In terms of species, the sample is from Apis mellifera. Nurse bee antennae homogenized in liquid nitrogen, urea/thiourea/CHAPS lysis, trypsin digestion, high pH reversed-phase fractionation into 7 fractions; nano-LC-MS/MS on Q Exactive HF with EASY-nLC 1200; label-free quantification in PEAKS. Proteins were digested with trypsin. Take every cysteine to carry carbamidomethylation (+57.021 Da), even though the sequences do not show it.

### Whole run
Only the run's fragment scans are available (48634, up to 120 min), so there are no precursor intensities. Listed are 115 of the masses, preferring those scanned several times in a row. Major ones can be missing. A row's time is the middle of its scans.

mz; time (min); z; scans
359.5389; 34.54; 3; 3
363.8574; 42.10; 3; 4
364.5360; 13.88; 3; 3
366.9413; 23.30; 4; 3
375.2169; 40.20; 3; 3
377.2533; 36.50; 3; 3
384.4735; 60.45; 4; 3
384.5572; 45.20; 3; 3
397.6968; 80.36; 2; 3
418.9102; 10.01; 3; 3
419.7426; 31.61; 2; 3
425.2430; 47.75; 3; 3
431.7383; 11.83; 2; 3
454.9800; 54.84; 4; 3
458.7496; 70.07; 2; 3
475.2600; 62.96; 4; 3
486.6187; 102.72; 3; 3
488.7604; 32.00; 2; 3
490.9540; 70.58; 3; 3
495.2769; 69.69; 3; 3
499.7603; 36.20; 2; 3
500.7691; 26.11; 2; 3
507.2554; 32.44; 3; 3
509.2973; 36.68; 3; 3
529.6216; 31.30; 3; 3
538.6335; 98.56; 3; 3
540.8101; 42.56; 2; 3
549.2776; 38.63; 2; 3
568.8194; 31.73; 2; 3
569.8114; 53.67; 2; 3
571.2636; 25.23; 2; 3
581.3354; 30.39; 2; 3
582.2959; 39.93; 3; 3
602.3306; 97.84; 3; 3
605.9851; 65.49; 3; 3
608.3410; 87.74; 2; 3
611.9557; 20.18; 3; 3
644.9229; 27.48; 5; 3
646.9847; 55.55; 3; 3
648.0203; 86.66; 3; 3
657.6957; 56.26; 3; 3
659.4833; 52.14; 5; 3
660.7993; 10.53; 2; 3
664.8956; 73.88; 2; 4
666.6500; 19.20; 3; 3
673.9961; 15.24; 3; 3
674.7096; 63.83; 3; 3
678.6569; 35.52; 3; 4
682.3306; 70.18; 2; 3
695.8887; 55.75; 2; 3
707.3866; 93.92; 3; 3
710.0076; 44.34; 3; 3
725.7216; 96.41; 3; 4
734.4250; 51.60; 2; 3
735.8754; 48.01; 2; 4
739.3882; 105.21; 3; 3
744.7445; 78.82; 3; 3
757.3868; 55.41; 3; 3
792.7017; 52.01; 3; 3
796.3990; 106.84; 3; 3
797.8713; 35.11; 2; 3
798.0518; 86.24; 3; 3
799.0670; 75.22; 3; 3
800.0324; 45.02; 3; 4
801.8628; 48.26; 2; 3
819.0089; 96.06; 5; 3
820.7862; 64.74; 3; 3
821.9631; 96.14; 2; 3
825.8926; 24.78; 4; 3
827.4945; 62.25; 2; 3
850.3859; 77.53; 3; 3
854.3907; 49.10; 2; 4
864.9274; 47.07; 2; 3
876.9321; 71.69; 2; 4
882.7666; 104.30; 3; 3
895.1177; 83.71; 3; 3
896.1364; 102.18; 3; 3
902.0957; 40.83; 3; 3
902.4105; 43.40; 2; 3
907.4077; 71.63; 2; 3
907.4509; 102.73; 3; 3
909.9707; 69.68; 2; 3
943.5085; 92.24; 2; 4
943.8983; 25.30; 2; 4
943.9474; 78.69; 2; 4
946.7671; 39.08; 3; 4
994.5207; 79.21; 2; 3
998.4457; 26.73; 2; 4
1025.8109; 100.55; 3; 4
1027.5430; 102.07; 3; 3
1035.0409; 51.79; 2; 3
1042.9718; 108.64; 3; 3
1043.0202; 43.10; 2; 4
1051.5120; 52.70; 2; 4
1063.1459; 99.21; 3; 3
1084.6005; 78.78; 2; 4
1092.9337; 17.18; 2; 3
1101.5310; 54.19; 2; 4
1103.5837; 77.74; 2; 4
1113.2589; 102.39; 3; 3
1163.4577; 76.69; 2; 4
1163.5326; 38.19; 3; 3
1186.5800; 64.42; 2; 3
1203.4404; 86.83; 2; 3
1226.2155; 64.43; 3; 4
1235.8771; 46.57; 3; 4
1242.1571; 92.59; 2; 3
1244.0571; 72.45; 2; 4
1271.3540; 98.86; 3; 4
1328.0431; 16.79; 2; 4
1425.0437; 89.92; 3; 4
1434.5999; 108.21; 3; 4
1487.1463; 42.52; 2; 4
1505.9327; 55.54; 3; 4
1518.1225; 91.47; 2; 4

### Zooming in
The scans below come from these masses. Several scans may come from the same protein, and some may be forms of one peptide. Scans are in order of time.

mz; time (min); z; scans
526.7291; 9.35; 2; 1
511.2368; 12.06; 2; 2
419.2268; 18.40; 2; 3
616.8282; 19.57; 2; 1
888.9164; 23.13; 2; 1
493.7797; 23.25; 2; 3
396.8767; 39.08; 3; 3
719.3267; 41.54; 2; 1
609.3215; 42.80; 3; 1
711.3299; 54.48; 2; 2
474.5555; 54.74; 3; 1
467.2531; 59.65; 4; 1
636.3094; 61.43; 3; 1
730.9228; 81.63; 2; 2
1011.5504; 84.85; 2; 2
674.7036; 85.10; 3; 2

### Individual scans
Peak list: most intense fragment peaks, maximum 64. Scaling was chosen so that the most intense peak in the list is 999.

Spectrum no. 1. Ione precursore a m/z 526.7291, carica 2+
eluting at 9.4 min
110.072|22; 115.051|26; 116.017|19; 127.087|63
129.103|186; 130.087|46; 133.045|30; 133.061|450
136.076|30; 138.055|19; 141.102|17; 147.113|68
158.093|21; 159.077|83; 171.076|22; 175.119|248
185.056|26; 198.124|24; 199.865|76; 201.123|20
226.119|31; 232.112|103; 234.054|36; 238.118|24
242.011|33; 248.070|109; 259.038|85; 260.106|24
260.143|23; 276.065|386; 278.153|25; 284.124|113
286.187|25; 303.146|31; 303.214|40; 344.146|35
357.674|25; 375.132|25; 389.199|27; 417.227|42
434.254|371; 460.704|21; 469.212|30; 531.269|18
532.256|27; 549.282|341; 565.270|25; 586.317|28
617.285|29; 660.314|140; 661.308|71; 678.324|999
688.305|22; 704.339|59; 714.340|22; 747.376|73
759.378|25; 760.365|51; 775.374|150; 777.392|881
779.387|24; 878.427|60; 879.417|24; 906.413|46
Explained peaks:
133.05: immonium C(cam)
158.09: y1-NH3
175.12: y1
232.11: int(CV-CO)
248.07: a2
260.11: int(CV)
260.14: int(MK)
276.07: b2
286.19: y2-NH3
303.21: y2
344.15: int(VED)
375.13: b3
389.20: y6^2
417.23: y3-NH3
434.25: y3
460.70: y7-NH3^2
469.21: y7^2
531.27: y4-H2O
532.26: y4-NH3
549.28: y4
660.31: y5-H2O
678.32: y5
759.38: y6-H2O
760.37: y6-NH3
777.39: y6
Peptide candidates:
1. DCVEDMKR - 99%
Source protein: Vitellogenin (Vg, Q868N5)

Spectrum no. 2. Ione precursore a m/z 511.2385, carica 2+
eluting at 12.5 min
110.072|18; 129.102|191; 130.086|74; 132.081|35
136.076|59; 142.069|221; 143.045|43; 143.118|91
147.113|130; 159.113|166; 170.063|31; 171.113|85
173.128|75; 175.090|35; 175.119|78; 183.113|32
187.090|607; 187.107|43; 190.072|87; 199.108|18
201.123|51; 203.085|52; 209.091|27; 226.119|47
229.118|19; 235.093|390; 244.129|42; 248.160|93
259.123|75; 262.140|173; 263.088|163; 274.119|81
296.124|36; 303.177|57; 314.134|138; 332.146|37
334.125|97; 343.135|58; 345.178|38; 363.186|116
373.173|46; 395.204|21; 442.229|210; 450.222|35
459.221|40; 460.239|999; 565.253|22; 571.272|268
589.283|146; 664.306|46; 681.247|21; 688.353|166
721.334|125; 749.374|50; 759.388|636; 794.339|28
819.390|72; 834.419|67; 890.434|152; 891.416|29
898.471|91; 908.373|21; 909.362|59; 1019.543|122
Explained peaks:
129.10: y1-H2O
130.09: y1-NH3
143.12: int(AV-CO)
147.11: y1
171.11: int(AV)
175.09: int(MA-CO)
199.11: int(PT)
201.12: int(VE-CO)
203.09: int(MA)
229.12: int(VE)
235.09: a2
244.13: y2-H2O
262.14: y2
263.09: b2
296.12: int(PTD-H2O)
314.13: int(PTD)
334.13: b3
345.18: y3-H2O
363.19: y3
442.23: y4-H2O
460.24: y4
571.27: y5-H2O
589.28: y5
688.35: y6
759.39: y7
890.43: y8
Peptide candidates:
1. MMAVEPTDK - 99%
Source protein: Vitellogenin (Vg, Q868N5)

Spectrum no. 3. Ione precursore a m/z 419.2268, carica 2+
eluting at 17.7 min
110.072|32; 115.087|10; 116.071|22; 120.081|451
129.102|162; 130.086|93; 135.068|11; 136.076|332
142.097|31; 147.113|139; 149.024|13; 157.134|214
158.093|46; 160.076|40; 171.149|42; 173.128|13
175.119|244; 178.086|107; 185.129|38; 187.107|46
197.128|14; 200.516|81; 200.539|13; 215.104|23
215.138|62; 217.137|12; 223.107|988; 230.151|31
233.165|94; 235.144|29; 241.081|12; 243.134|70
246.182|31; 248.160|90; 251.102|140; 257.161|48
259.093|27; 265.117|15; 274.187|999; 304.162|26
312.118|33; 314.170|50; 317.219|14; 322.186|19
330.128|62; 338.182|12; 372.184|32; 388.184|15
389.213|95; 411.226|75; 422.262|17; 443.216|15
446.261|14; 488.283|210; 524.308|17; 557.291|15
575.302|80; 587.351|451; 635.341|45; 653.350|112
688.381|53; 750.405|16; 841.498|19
Explained peaks:
136.08: immonium Y
158.09: y1-NH3
175.12: y1
187.11: int(VD-CO)
215.10: int(VD)
223.11: a2
251.10: b2
257.16: y2-NH3
274.19: y2
314.17: int(VVD)
372.18: y3-NH3
389.21: y3
488.28: y4
587.35: y5
Peptide candidates:
1. SYVVDVR - 99%
Source protein: Vitellogenin (Vg, Q868N5)

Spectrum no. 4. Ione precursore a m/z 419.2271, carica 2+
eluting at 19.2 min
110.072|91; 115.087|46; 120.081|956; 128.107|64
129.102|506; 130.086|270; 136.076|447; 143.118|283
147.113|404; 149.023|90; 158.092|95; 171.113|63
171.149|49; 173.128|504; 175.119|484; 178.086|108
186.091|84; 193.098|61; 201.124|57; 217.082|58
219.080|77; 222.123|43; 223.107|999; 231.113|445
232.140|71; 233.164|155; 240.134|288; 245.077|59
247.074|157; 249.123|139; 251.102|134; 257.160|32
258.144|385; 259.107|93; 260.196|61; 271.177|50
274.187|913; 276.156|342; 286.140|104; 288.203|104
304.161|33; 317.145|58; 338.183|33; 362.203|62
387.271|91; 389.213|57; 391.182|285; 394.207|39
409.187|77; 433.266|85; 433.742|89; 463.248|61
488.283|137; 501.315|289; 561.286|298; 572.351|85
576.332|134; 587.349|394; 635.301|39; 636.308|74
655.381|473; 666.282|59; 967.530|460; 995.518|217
Same precursor as scan 3. The peaks in common include that scan's b2, y1, y2, y3, y4 and y5.
Explained peaks:
136.08: immonium Y
158.09: y1-NH3
175.12: y1
223.11: a2
251.10: b2
257.16: y2-NH3
274.19: y2
389.21: y3
488.28: y4
587.35: y5
Peptide candidates:
1. SYVVDVR - 99%
Source protein: Vitellogenin (Vg, Q868N5)

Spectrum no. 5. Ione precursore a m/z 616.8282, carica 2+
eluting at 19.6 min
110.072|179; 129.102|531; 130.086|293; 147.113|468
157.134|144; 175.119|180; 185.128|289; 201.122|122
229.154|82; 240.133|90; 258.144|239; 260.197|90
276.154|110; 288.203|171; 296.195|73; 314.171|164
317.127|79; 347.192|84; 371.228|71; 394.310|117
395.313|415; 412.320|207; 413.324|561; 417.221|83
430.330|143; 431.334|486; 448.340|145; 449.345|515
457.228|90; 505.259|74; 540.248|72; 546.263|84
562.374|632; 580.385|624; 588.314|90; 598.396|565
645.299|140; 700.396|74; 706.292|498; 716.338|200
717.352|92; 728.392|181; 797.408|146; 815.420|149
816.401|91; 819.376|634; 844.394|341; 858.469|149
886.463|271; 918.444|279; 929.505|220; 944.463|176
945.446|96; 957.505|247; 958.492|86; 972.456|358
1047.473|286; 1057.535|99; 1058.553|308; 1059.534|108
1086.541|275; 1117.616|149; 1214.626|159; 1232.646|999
Explained peaks:
129.10: y1-H2O
130.09: y1-NH3
147.11: y1
258.14: y2-H2O
276.15: y2
347.19: y3
505.26: y5
700.40: a6
728.39: b6
797.41: b7-H2O
815.42: b7
858.47: a8
886.46: b8
929.51: a9
957.51: b9
1086.54: b10
1117.62: y10
1232.65: parent
Peptide candidates:
1. DRETIISAAEK - 99%
Source protein: Vitellogenin (Vg, Q868N5)
Further peaks fit a co-eluting peptide: LAEVLCEQNR, 2+, precursor 616.31. Ions: y1 175.12, b2 185.13, b3 314.17, y3 417.22, y4 546.26, y5 706.29, y6 819.38, y7 918.44

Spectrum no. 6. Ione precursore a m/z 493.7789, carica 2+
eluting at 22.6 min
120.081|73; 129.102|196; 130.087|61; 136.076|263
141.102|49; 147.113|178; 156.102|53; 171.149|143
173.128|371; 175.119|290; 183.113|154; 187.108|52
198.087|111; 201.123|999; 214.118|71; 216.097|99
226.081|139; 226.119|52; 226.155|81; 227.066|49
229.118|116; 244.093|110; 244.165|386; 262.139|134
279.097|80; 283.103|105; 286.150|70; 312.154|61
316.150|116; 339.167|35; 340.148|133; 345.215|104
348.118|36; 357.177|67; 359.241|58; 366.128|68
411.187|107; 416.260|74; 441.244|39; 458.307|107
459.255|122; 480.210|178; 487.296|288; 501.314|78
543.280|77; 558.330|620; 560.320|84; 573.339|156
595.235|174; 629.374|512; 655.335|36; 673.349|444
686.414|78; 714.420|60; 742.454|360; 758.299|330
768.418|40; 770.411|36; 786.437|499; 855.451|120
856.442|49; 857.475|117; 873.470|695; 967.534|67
Explained peaks:
129.10: y1-H2O
130.09: y1-NH3
147.11: y1
173.13: a2
183.11: b2-H2O
198.09: int(NT-H2O)
201.12: b2
214.12: int(VN)
216.10: int(NT)
226.16: y2-H2O
229.12: int(LD)
244.17: y2
316.15: int(SLD)
345.22: y3
441.24: y4-H2O
459.26: y4
558.33: y5
655.34: y6-H2O
673.35: y6
768.42: y7-H2O
786.44: y7
855.45: y8-H2O
856.44: y8-NH3
873.47: y8
Peptide candidates:
1. ISLDVNTPK - 99%
Source protein: Vitellogenin (Vg, Q868N5)

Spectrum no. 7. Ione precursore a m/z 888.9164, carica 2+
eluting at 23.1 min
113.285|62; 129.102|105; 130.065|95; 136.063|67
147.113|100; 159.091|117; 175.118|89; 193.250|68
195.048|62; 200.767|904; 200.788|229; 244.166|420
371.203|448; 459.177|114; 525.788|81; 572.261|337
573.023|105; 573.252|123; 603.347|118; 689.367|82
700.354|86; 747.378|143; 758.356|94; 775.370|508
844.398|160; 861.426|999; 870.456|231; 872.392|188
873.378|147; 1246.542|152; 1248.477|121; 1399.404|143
Explained peaks:
129.10: y1-H2O
147.11: y1
159.09: immonium W
244.17: y2
700.35: b6
844.40: y7-NH3
861.43: y7
1246.54: b11
Peptide candidates:
1. VMTRPDTDSENWTPK - 90%
Source protein: Vitellogenin (Vg, Q868N5)

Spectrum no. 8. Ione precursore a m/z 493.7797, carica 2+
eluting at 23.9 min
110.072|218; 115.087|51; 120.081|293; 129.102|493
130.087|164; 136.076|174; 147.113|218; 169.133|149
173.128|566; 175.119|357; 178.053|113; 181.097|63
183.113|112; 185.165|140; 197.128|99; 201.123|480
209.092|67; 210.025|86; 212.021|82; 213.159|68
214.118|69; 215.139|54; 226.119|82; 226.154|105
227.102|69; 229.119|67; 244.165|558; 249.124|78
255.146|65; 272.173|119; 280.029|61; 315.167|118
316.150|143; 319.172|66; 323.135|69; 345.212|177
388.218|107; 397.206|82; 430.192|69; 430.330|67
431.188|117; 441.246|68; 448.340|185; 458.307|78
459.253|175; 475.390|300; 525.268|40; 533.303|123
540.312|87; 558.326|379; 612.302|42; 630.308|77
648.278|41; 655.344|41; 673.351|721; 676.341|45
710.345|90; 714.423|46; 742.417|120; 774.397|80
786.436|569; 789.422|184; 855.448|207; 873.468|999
Same precursor as scan 6. Recurring here: that scan's y1, y2, y3, y4, y5, y6, y7 and y8.
Explained peaks:
129.10: y1-H2O
130.09: y1-NH3
147.11: y1
173.13: a2
183.11: b2-H2O
201.12: b2
214.12: int(VN)
226.15: y2-H2O
229.12: int(LD)
244.17: y2
315.17: int(VNT)
316.15: int(SLD)
345.21: y3
430.19: int(DVNT)
441.25: y4-H2O
459.25: y4
540.31: y5-H2O
558.33: y5
655.34: y6-H2O
673.35: y6
786.44: y7
873.47: y8
Peptide candidates:
1. ISLDVNTPK - 99%
Source protein: Vitellogenin (Vg, Q868N5)

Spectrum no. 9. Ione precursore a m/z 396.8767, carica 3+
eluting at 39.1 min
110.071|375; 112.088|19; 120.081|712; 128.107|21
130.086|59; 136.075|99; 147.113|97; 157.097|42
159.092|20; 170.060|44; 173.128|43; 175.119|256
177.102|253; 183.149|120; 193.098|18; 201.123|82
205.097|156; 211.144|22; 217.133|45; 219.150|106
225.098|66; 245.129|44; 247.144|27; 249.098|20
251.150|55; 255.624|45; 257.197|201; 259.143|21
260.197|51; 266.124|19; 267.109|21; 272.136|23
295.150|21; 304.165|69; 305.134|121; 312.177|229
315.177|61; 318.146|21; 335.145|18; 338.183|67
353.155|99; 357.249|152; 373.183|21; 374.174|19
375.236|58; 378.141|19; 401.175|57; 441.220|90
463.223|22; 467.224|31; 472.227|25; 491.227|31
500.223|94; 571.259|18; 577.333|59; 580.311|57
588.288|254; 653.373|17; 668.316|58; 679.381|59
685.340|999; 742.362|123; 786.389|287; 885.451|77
Explained peaks:
110.07: immonium H
112.09: immonium R-NH3
120.08: immonium F
157.10: b2
173.13: int(VT-CO)
175.12: y1
177.10: int(GF-CO)
201.12: int(VT)
205.10: int(GF)
217.13: int(PF-CO)
219.15: int(FV-CO)
245.13: int(PF)
247.14: int(FV)
249.10: int(EH-H2O)
267.11: int(EH)
295.15: y2-NH3
304.17: b3
312.18: y2
441.22: y3
571.26: y4-NH3
588.29: y4
668.32: y5-NH3
685.34: y5
786.39: y6
885.45: y7
Peptide candidates:
1. VGFVTPFEHR - 99%
Source protein: Vitellogenin (Vg, Q868N5)

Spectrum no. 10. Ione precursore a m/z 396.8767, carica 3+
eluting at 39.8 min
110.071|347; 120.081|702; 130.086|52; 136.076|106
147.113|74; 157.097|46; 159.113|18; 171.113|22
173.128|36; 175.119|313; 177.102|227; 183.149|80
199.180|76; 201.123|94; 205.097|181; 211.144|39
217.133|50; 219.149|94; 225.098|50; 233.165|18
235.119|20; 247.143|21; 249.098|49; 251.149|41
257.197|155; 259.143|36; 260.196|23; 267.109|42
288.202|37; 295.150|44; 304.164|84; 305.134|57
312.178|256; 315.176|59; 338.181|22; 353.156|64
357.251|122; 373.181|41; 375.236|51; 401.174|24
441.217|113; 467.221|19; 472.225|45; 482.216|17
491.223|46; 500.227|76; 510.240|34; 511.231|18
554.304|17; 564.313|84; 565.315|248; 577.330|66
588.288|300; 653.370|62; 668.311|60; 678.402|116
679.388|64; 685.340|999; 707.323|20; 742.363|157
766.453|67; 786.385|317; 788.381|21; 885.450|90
Same precursor as scan 9. Recurring here: that scan's b3, y1, y2, y3, y4, y5, y6 and y7.
Explained peaks:
110.07: immonium H
120.08: immonium F
157.10: b2
173.13: int(VT-CO)
175.12: y1
177.10: int(GF-CO)
201.12: int(VT)
205.10: int(GF)
219.15: int(FV-CO)
247.14: int(FV)
249.10: int(EH-H2O)
267.11: int(EH)
295.15: y2-NH3
304.16: b3
312.18: y2
441.22: y3
511.23: int(PFEH)
588.29: y4
668.31: y5-NH3
685.34: y5
786.39: y6
885.45: y7
Peptide candidates:
1. VGFVTPFEHR - 99%
Source protein: Vitellogenin (Vg, Q868N5)

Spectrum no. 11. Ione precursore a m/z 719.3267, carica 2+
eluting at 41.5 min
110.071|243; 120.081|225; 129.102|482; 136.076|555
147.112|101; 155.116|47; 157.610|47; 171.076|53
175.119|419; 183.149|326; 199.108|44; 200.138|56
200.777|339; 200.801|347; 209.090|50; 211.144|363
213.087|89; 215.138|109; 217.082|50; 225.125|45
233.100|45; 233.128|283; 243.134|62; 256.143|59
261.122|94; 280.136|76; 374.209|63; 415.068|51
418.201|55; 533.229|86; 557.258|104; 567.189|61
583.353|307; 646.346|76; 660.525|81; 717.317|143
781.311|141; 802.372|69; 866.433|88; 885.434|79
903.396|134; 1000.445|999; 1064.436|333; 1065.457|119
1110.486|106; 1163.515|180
Explained peaks:
136.08: immonium Y
175.12: y1
183.15: a2
211.14: b2
374.21: b3
418.20: y3
533.23: y4
717.32: y6-CH4SO
781.31: y6
903.40: y7-CH4SO
1000.45: y8-CH4SO
1064.44: y8
Peptide candidates:
1. LPYPWTM[Oxidation]DNER - 99%
Source protein: Vitellogenin (Vg, Q868N5)

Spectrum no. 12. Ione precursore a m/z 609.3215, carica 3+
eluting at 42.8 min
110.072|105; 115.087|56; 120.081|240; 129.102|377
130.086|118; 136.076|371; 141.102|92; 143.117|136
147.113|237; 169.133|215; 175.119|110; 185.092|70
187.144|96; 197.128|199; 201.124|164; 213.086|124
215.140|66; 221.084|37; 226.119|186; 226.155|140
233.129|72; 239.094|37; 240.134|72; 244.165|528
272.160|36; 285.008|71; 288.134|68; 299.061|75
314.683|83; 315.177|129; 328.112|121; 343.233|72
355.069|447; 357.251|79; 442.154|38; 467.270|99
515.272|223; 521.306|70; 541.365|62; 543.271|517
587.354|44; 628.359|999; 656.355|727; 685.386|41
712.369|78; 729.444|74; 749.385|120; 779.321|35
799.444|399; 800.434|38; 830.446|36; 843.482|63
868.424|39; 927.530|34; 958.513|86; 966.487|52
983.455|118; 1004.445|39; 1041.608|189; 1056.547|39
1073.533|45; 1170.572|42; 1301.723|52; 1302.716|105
Explained peaks:
129.10: y1-H2O
130.09: y1-NH3
147.11: y1
226.16: y2-H2O
244.17: y2
272.16: int(SLA)
315.18: b3
328.11: int(PDD)
357.25: y3
442.15: int(PDDN)
515.27: a5
541.37: y5
543.27: b5
628.36: a6
656.36: b6
729.44: y7
843.48: y8
868.42: b8
958.51: y9
983.46: b9
1073.53: y10
1170.57: y11
Peptide candidates:
1. GTRPMIPDDNTSLALPK - 99%
Source protein: Vitellogenin (Vg, Q868N5)

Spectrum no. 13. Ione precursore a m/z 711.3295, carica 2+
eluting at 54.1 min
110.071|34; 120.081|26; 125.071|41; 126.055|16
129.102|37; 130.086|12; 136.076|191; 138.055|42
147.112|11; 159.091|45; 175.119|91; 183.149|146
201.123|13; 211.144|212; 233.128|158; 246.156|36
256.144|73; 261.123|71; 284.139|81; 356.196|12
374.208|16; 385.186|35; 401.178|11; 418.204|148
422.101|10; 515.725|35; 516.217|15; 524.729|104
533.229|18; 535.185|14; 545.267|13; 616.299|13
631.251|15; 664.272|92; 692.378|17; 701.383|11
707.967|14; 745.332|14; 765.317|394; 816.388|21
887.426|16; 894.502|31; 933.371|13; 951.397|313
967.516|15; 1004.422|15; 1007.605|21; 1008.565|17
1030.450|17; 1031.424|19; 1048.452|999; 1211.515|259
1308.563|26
Relative to scan 11, this peptide measures about 15.99 Da lighter. The peaks in common include scan 11's b2, b3, y1, y3 and y4. Shifted by that mass: scan 11's y6 to 765.32, y8 to 1048.45.
Explained peaks:
136.08: immonium Y
159.09: immonium W
175.12: y1
183.15: a2
211.14: b2
233.13: int(PY-CO)
256.14: int(PW-CO)
261.12: int(PY)
284.14: int(PW)
356.20: b3-H2O
374.21: b3
385.19: int(PWT)
401.18: y3-NH3
418.20: y3
515.73: y8-H2O^2
516.22: y8-NH3^2
524.73: y8^2
533.23: y4
631.25: int(PWTMD)
664.27: y5
765.32: y6
951.40: y7
1030.45: y8-H2O
1031.42: y8-NH3
1048.45: y8
1211.52: y9
1308.56: y10
Peptide candidates:
1. LPYPWTMDNER - 99%
Source protein: Vitellogenin (Vg, Q868N5)

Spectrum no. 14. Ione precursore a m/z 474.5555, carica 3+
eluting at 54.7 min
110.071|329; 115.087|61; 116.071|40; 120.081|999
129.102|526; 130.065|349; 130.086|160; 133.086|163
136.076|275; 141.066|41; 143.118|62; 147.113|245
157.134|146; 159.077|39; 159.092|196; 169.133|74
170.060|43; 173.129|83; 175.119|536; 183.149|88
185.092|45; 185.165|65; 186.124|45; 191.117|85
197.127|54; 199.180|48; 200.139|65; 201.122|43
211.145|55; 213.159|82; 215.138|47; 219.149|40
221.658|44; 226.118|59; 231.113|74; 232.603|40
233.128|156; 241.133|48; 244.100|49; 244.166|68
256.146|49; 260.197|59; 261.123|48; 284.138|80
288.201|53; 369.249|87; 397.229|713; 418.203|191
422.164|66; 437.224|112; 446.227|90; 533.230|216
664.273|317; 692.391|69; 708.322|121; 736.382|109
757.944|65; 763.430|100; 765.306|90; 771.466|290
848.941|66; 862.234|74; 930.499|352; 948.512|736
Same neutral mass as scan 13, in a different charge state. Recurring here: scan 13's b2, y1, y3, y4 and y5.
Explained peaks:
136.08: immonium Y
159.09: immonium W
175.12: y1
183.15: a2
211.15: b2
418.20: y3
533.23: y4
664.27: y5
Peptide candidates:
1. LPYPWTMDNER - 99%
Source protein: Vitellogenin (Vg, Q868N5)

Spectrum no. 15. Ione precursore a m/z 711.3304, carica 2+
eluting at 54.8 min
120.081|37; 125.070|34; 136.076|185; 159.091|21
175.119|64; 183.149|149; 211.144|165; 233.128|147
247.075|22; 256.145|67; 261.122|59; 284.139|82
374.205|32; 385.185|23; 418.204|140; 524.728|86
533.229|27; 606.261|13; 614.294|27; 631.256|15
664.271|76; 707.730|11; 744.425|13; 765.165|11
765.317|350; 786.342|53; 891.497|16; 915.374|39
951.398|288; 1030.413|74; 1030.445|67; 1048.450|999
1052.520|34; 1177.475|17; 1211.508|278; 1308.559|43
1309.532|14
Same neutral mass as scan 14, at another charge and at about the same time. Shared peaks include that scan's b2, y1, y3, y4 and y5.
Explained peaks:
136.08: immonium Y
159.09: immonium W
175.12: y1
183.15: a2
211.14: b2
233.13: int(PY-CO)
256.15: int(PW-CO)
261.12: int(PY)
284.14: int(PW)
374.21: b3
385.19: int(PWT)
418.20: y3
524.73: y8^2
533.23: y4
606.26: y9^2
631.26: int(PWTMD)
664.27: y5
765.32: y6
951.40: y7
1030.45: y8-H2O
1048.45: y8
1211.51: y9
1308.56: y10
Peptide candidates:
1. LPYPWTMDNER - 99%
Source protein: Vitellogenin (Vg, Q868N5)
Further peaks fit a co-eluting peptide: MDFDEGDEYFR, 2+, precursor 712.28. Ions: b2 247.08, y4 614.29, y6 786.34, y8 1030.41, y9 1177.48

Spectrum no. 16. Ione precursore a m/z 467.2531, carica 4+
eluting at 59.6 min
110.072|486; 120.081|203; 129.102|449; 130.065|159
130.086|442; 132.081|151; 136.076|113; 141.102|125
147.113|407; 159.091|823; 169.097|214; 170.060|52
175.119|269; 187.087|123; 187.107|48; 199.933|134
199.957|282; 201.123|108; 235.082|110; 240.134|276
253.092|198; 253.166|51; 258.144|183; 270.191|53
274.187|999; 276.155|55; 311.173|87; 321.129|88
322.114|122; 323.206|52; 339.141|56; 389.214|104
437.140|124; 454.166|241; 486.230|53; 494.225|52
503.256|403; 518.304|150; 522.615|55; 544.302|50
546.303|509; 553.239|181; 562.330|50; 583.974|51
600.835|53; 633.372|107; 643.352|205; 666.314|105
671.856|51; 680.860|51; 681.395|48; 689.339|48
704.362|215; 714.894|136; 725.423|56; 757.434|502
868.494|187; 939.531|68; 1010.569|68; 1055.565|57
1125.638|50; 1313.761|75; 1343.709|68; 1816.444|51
Explained peaks:
110.07: immonium H
129.10: y1-H2O
130.09: y1-NH3
147.11: y1
169.10: b2-H2O
187.11: b2
258.14: y2-H2O
276.16: y2
321.13: int(SNH-H2O)
339.14: int(SNH)
454.17: int(SNHD)
494.23: y4
522.62: y13^3
544.30: y9^2
553.24: b5
600.84: y10^2
666.31: b6
704.36: y6
714.89: y12^2
1313.76: y11
Peptide candidates:
1. VSNHDILNLRPLSMEK - 99%
Source protein: Vitellogenin (Vg, Q868N5)

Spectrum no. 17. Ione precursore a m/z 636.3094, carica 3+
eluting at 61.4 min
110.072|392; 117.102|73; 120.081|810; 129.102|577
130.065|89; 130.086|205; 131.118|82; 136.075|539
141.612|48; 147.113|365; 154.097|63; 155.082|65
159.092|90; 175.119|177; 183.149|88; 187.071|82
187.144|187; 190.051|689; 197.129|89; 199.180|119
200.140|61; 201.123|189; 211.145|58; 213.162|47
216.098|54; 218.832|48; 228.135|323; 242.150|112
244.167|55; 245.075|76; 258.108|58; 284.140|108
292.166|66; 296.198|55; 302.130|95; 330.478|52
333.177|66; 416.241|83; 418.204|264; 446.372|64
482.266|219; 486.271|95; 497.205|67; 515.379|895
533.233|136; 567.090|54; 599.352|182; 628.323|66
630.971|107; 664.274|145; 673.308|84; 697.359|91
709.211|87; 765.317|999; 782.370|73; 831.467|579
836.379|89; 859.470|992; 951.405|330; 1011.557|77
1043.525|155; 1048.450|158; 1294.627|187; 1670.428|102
Against scan 15, this peptide measures about 485.26 Da heavier. Shared peaks include scan 15's y1, y3, y4, y5, y6, y7 and y8. Shifted by that mass: that scan's b3 to 859.47 (b7 here).
Explained peaks:
136.08: immonium Y
159.09: immonium W
175.12: y1
187.14: a2
197.13: b2-H2O
418.20: y3
486.27: b4
533.23: y4
599.35: b5
664.27: y5
765.32: y6
859.47: b7
951.41: y7
1048.45: y8
Peptide candidates:
1. LTDRLPYPWTMDNER - 99%
Source protein: Vitellogenin (Vg, Q868N5)

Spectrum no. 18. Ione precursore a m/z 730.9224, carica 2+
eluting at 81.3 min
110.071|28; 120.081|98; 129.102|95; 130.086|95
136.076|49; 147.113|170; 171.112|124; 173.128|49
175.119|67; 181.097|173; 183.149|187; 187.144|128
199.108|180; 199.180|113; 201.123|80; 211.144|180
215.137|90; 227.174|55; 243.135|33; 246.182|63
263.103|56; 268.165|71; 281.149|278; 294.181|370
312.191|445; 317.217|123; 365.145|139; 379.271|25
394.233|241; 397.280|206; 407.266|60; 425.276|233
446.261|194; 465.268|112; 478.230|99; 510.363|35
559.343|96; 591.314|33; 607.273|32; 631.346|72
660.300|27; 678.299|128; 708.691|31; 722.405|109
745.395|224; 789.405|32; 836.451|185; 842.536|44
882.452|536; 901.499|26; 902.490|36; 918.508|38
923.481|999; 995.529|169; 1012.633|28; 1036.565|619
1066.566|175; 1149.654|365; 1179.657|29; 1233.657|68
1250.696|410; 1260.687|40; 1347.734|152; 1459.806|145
Explained peaks:
129.10: y1-H2O
130.09: y1-NH3
136.08: immonium Y
147.11: y1
171.11: int(AV)
173.13: int(IS-CO)
181.10: int(PT-H2O)
183.15: a2
187.14: int(TL-CO)
199.11: int(PT)
199.18: int(LI-CO)
201.12: int(IS)
211.14: b2
215.14: int(TL)
227.17: int(LI)
243.14: int(IE)
246.18: y2
294.18: b3-H2O
312.19: b3
317.22: y3
365.15: int(SNY)
397.28: a4
407.27: b4-H2O
425.28: b4
446.26: y4
478.23: int(ISNY)
559.34: y5
722.41: y6
836.45: y7
902.49: b8
923.48: y8
1036.57: y9
1149.65: y10
1233.66: y11-NH3
1250.70: y11
1347.73: y12
Peptide candidates:
1. LPTLISNYIEAVK - 99%
Source protein: Vitellogenin (Vg, Q868N5)

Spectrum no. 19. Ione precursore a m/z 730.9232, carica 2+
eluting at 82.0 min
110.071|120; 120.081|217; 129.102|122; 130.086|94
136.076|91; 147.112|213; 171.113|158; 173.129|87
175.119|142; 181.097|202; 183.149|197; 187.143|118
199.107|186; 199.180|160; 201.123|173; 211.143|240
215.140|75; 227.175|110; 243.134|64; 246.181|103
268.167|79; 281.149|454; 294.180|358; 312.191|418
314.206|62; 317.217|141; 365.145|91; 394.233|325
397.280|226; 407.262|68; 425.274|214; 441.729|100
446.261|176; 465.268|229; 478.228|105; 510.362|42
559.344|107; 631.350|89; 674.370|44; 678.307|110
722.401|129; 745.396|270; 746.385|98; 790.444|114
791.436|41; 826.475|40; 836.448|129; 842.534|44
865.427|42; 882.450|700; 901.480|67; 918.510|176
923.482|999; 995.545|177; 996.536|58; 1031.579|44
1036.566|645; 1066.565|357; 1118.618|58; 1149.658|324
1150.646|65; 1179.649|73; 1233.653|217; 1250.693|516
The same precursor as scan 18. Shared peaks include scan 18's y4, y5, y6, y7, y8, y9, y10 and y11.
Explained peaks:
129.10: y1-H2O
130.09: y1-NH3
136.08: immonium Y
147.11: y1
171.11: int(AV)
173.13: int(IS-CO)
181.10: int(PT-H2O)
183.15: a2
187.14: int(TL-CO)
199.11: int(PT)
199.18: int(LI-CO)
201.12: int(IS)
211.14: b2
215.14: int(TL)
227.18: int(LI)
243.13: int(IE)
246.18: y2
294.18: b3-H2O
312.19: b3
314.21: int(LIS)
317.22: y3
365.15: int(SNY)
397.28: a4
407.26: b4-H2O
425.27: b4
446.26: y4
478.23: int(ISNY)
559.34: y5
674.37: y12^2
722.40: y6
836.45: y7
923.48: y8
1036.57: y9
1149.66: y10
1250.69: y11
Peptide candidates:
1. LPTLISNYIEAVK - 99%
Source protein: Vitellogenin (Vg, Q868N5)

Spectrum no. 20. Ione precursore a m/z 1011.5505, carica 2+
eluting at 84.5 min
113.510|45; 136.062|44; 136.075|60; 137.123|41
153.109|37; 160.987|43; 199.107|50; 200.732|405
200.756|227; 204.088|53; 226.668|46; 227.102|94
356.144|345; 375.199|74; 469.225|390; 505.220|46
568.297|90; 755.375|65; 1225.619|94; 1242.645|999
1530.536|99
Explained peaks:
356.14: int(PEE)
375.20: y3
568.30: b5
1225.62: y11-NH3
1242.65: y11
Peptide candidates:
1. IVPEELVPLEGNLMINNK - 60%
Source protein: Vitellogenin (Vg, Q868N5), if the peptide is right

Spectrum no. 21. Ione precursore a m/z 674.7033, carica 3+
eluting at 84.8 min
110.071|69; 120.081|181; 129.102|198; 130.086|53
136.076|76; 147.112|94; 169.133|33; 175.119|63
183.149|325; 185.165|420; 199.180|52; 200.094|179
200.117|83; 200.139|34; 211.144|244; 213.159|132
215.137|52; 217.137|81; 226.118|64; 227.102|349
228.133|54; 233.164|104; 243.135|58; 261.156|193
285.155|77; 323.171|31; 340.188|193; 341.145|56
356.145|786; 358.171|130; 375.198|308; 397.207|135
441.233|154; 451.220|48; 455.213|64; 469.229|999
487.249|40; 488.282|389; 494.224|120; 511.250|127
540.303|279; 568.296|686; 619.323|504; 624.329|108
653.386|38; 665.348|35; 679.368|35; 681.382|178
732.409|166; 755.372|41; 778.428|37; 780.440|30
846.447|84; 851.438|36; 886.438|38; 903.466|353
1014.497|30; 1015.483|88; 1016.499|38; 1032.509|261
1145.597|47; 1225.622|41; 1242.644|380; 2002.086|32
Explained peaks:
129.10: y1-H2O
130.09: y1-NH3
147.11: y1
183.15: int(PL-CO)
185.17: a2
200.14: int(NL-CO)
211.14: int(PL)
213.16: b2
215.14: int(EL-CO)
227.10: int(PE)
228.13: int(NL)
243.14: int(EL)
261.16: y2
285.16: int(GNL)
340.19: int(PLE)
356.15: int(PEE)
358.17: y3-NH3
375.20: y3
397.21: int(PLEG)
455.21: int(VPEE)
469.23: int(PEEL)
488.28: y4
511.25: int(PLEGN)
540.30: a5
568.30: b5
619.32: y5
624.33: int(PLEGNL)
653.39: a6
665.35: int(PEELVP)
681.38: b6
732.41: y6
780.44: b7
846.45: y7
886.44: y8-NH3
903.47: y8
1014.50: y9-H2O
1015.48: y9-NH3
1032.51: y9
1145.60: y10
1225.62: y11-NH3
1242.64: y11
Peptide candidates:
1. IVPEELVPLEGNLMINNK - 99%
Source protein: Vitellogenin (Vg, Q868N5)

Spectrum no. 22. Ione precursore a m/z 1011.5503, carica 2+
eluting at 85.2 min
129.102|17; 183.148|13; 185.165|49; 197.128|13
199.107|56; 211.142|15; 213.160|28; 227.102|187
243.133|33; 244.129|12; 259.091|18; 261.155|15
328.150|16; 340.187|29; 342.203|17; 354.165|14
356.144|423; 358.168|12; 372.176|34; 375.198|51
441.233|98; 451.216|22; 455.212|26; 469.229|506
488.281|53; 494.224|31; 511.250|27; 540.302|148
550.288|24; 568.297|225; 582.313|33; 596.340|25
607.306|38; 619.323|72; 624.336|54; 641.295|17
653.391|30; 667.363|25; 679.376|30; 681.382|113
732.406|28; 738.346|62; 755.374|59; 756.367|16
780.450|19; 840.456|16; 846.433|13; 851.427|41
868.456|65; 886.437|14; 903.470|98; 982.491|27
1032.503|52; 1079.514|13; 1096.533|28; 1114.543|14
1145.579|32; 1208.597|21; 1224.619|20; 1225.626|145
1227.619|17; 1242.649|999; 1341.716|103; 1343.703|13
The same neutral mass as scan 21, in a different charge state and at about the same time. The peaks in common include that scan's y2, y3, y4, y5, y6, y8, y9 and y11.
Explained peaks:
129.10: y1-H2O
183.15: int(PL-CO)
185.17: a2
197.13: int(VP)
199.11: int(PE-CO)
211.14: int(PL)
213.16: b2
227.10: int(PE)
243.13: int(EL)
244.13: y2-NH3
259.09: int(EE)
261.16: y2
340.19: int(PLE)
342.20: int(ELV)
354.17: int(EEL-H2O)
356.14: int(PEE)
358.17: y3-NH3
372.18: int(EEL)
375.20: y3
455.21: int(VPEE)
469.23: int(PEEL)
488.28: y4
511.25: int(PLEGN)
540.30: a5
550.29: b5-H2O
568.30: b5
619.32: y5
624.34: int(PLEGNL)
653.39: a6
681.38: b6
732.41: y6
780.45: b7
886.44: y8-NH3
903.47: y8
1032.50: y9
1225.63: y11-NH3
1242.65: y11
1341.72: y12
Peptide candidates:
1. IVPEELVPLEGNLMINNK - 99%
Source protein: Vitellogenin (Vg, Q868N5)

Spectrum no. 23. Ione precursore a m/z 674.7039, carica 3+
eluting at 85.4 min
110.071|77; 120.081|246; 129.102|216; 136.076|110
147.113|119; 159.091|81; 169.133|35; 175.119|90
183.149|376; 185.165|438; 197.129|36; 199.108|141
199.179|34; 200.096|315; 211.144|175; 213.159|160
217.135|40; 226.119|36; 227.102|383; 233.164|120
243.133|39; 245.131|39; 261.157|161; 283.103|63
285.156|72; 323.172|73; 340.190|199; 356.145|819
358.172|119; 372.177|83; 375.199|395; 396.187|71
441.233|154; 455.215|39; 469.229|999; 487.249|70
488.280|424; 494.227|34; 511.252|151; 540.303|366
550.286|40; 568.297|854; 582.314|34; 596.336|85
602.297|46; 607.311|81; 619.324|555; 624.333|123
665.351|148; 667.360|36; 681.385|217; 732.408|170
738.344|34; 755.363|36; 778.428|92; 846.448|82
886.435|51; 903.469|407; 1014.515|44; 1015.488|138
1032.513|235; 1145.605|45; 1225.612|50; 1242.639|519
The same precursor as scan 21. Recurring here: that scan's y4, y5, y6, y7, y8, y9, y10 and y11.
Explained peaks:
129.10: y1-H2O
147.11: y1
169.13: int(VP-CO)
183.15: int(PL-CO)
185.17: a2
197.13: int(VP)
199.11: int(PE-CO)
211.14: int(PL)
213.16: b2
217.14: int(LM-CO)
227.10: int(PE)
243.13: int(EL)
245.13: int(LM)
261.16: y2
285.16: int(GNL)
356.15: int(PEE)
358.17: y3-NH3
372.18: int(EEL)
375.20: y3
455.22: int(VPEE)
469.23: int(PEEL)
488.28: y4
511.25: int(PLEGN)
540.30: a5
550.29: b5-H2O
568.30: b5
602.30: y5-NH3
619.32: y5
624.33: int(PLEGNL)
665.35: int(PEELVP)
681.39: b6
732.41: y6
846.45: y7
886.44: y8-NH3
903.47: y8
1014.52: y9-H2O
1015.49: y9-NH3
1032.51: y9
1145.61: y10
1225.61: y11-NH3
1242.64: y11
Peptide candidates:
1. IVPEELVPLEGNLMINNK - 99%
Source protein: Vitellogenin (Vg, Q868N5)

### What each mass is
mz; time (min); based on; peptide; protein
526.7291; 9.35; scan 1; DCVEDMKR; Vg
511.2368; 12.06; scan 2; MMAVEPTDK; Vg
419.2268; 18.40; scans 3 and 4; SYVVDVR; Vg
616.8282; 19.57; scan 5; DRETIISAAEK; Vg
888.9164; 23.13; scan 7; VMTRPDTDSENWTPK; Vg
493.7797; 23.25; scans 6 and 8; ISLDVNTPK; Vg
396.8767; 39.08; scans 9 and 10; VGFVTPFEHR; Vg
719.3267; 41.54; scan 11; LPYPWTM[Oxidation]DNER; Vg
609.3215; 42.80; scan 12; GTRPMIPDDNTSLALPK; Vg
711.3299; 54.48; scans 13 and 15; LPYPWTMDNER; Vg
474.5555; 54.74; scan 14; LPYPWTMDNER; Vg
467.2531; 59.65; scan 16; VSNHDILNLRPLSMEK; Vg
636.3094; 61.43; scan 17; LTDRLPYPWTMDNER; Vg
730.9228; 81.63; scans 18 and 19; LPTLISNYIEAVK; Vg
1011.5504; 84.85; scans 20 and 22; IVPEELVPLEGNLMINNK; Vg
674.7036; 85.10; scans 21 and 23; IVPEELVPLEGNLMINNK; Vg

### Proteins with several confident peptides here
- Scans 1, 2, 3, 4, 5, 6, 7, 8, 9, 10, 11, 12, 13, 14, 15, 16, 17, 18, 19, 21, 22 and 23: 13 peptides of Vitellogenin (Vg, Q868N5). These scans cover residues 847-857, 864-881, 897-909, 980-989, 1007-1015, 1042-1074, 1101-1115, 1143-1166, 1190-1196 and 1309-1316 of its 1770 residues. Scan 20 may belong here too.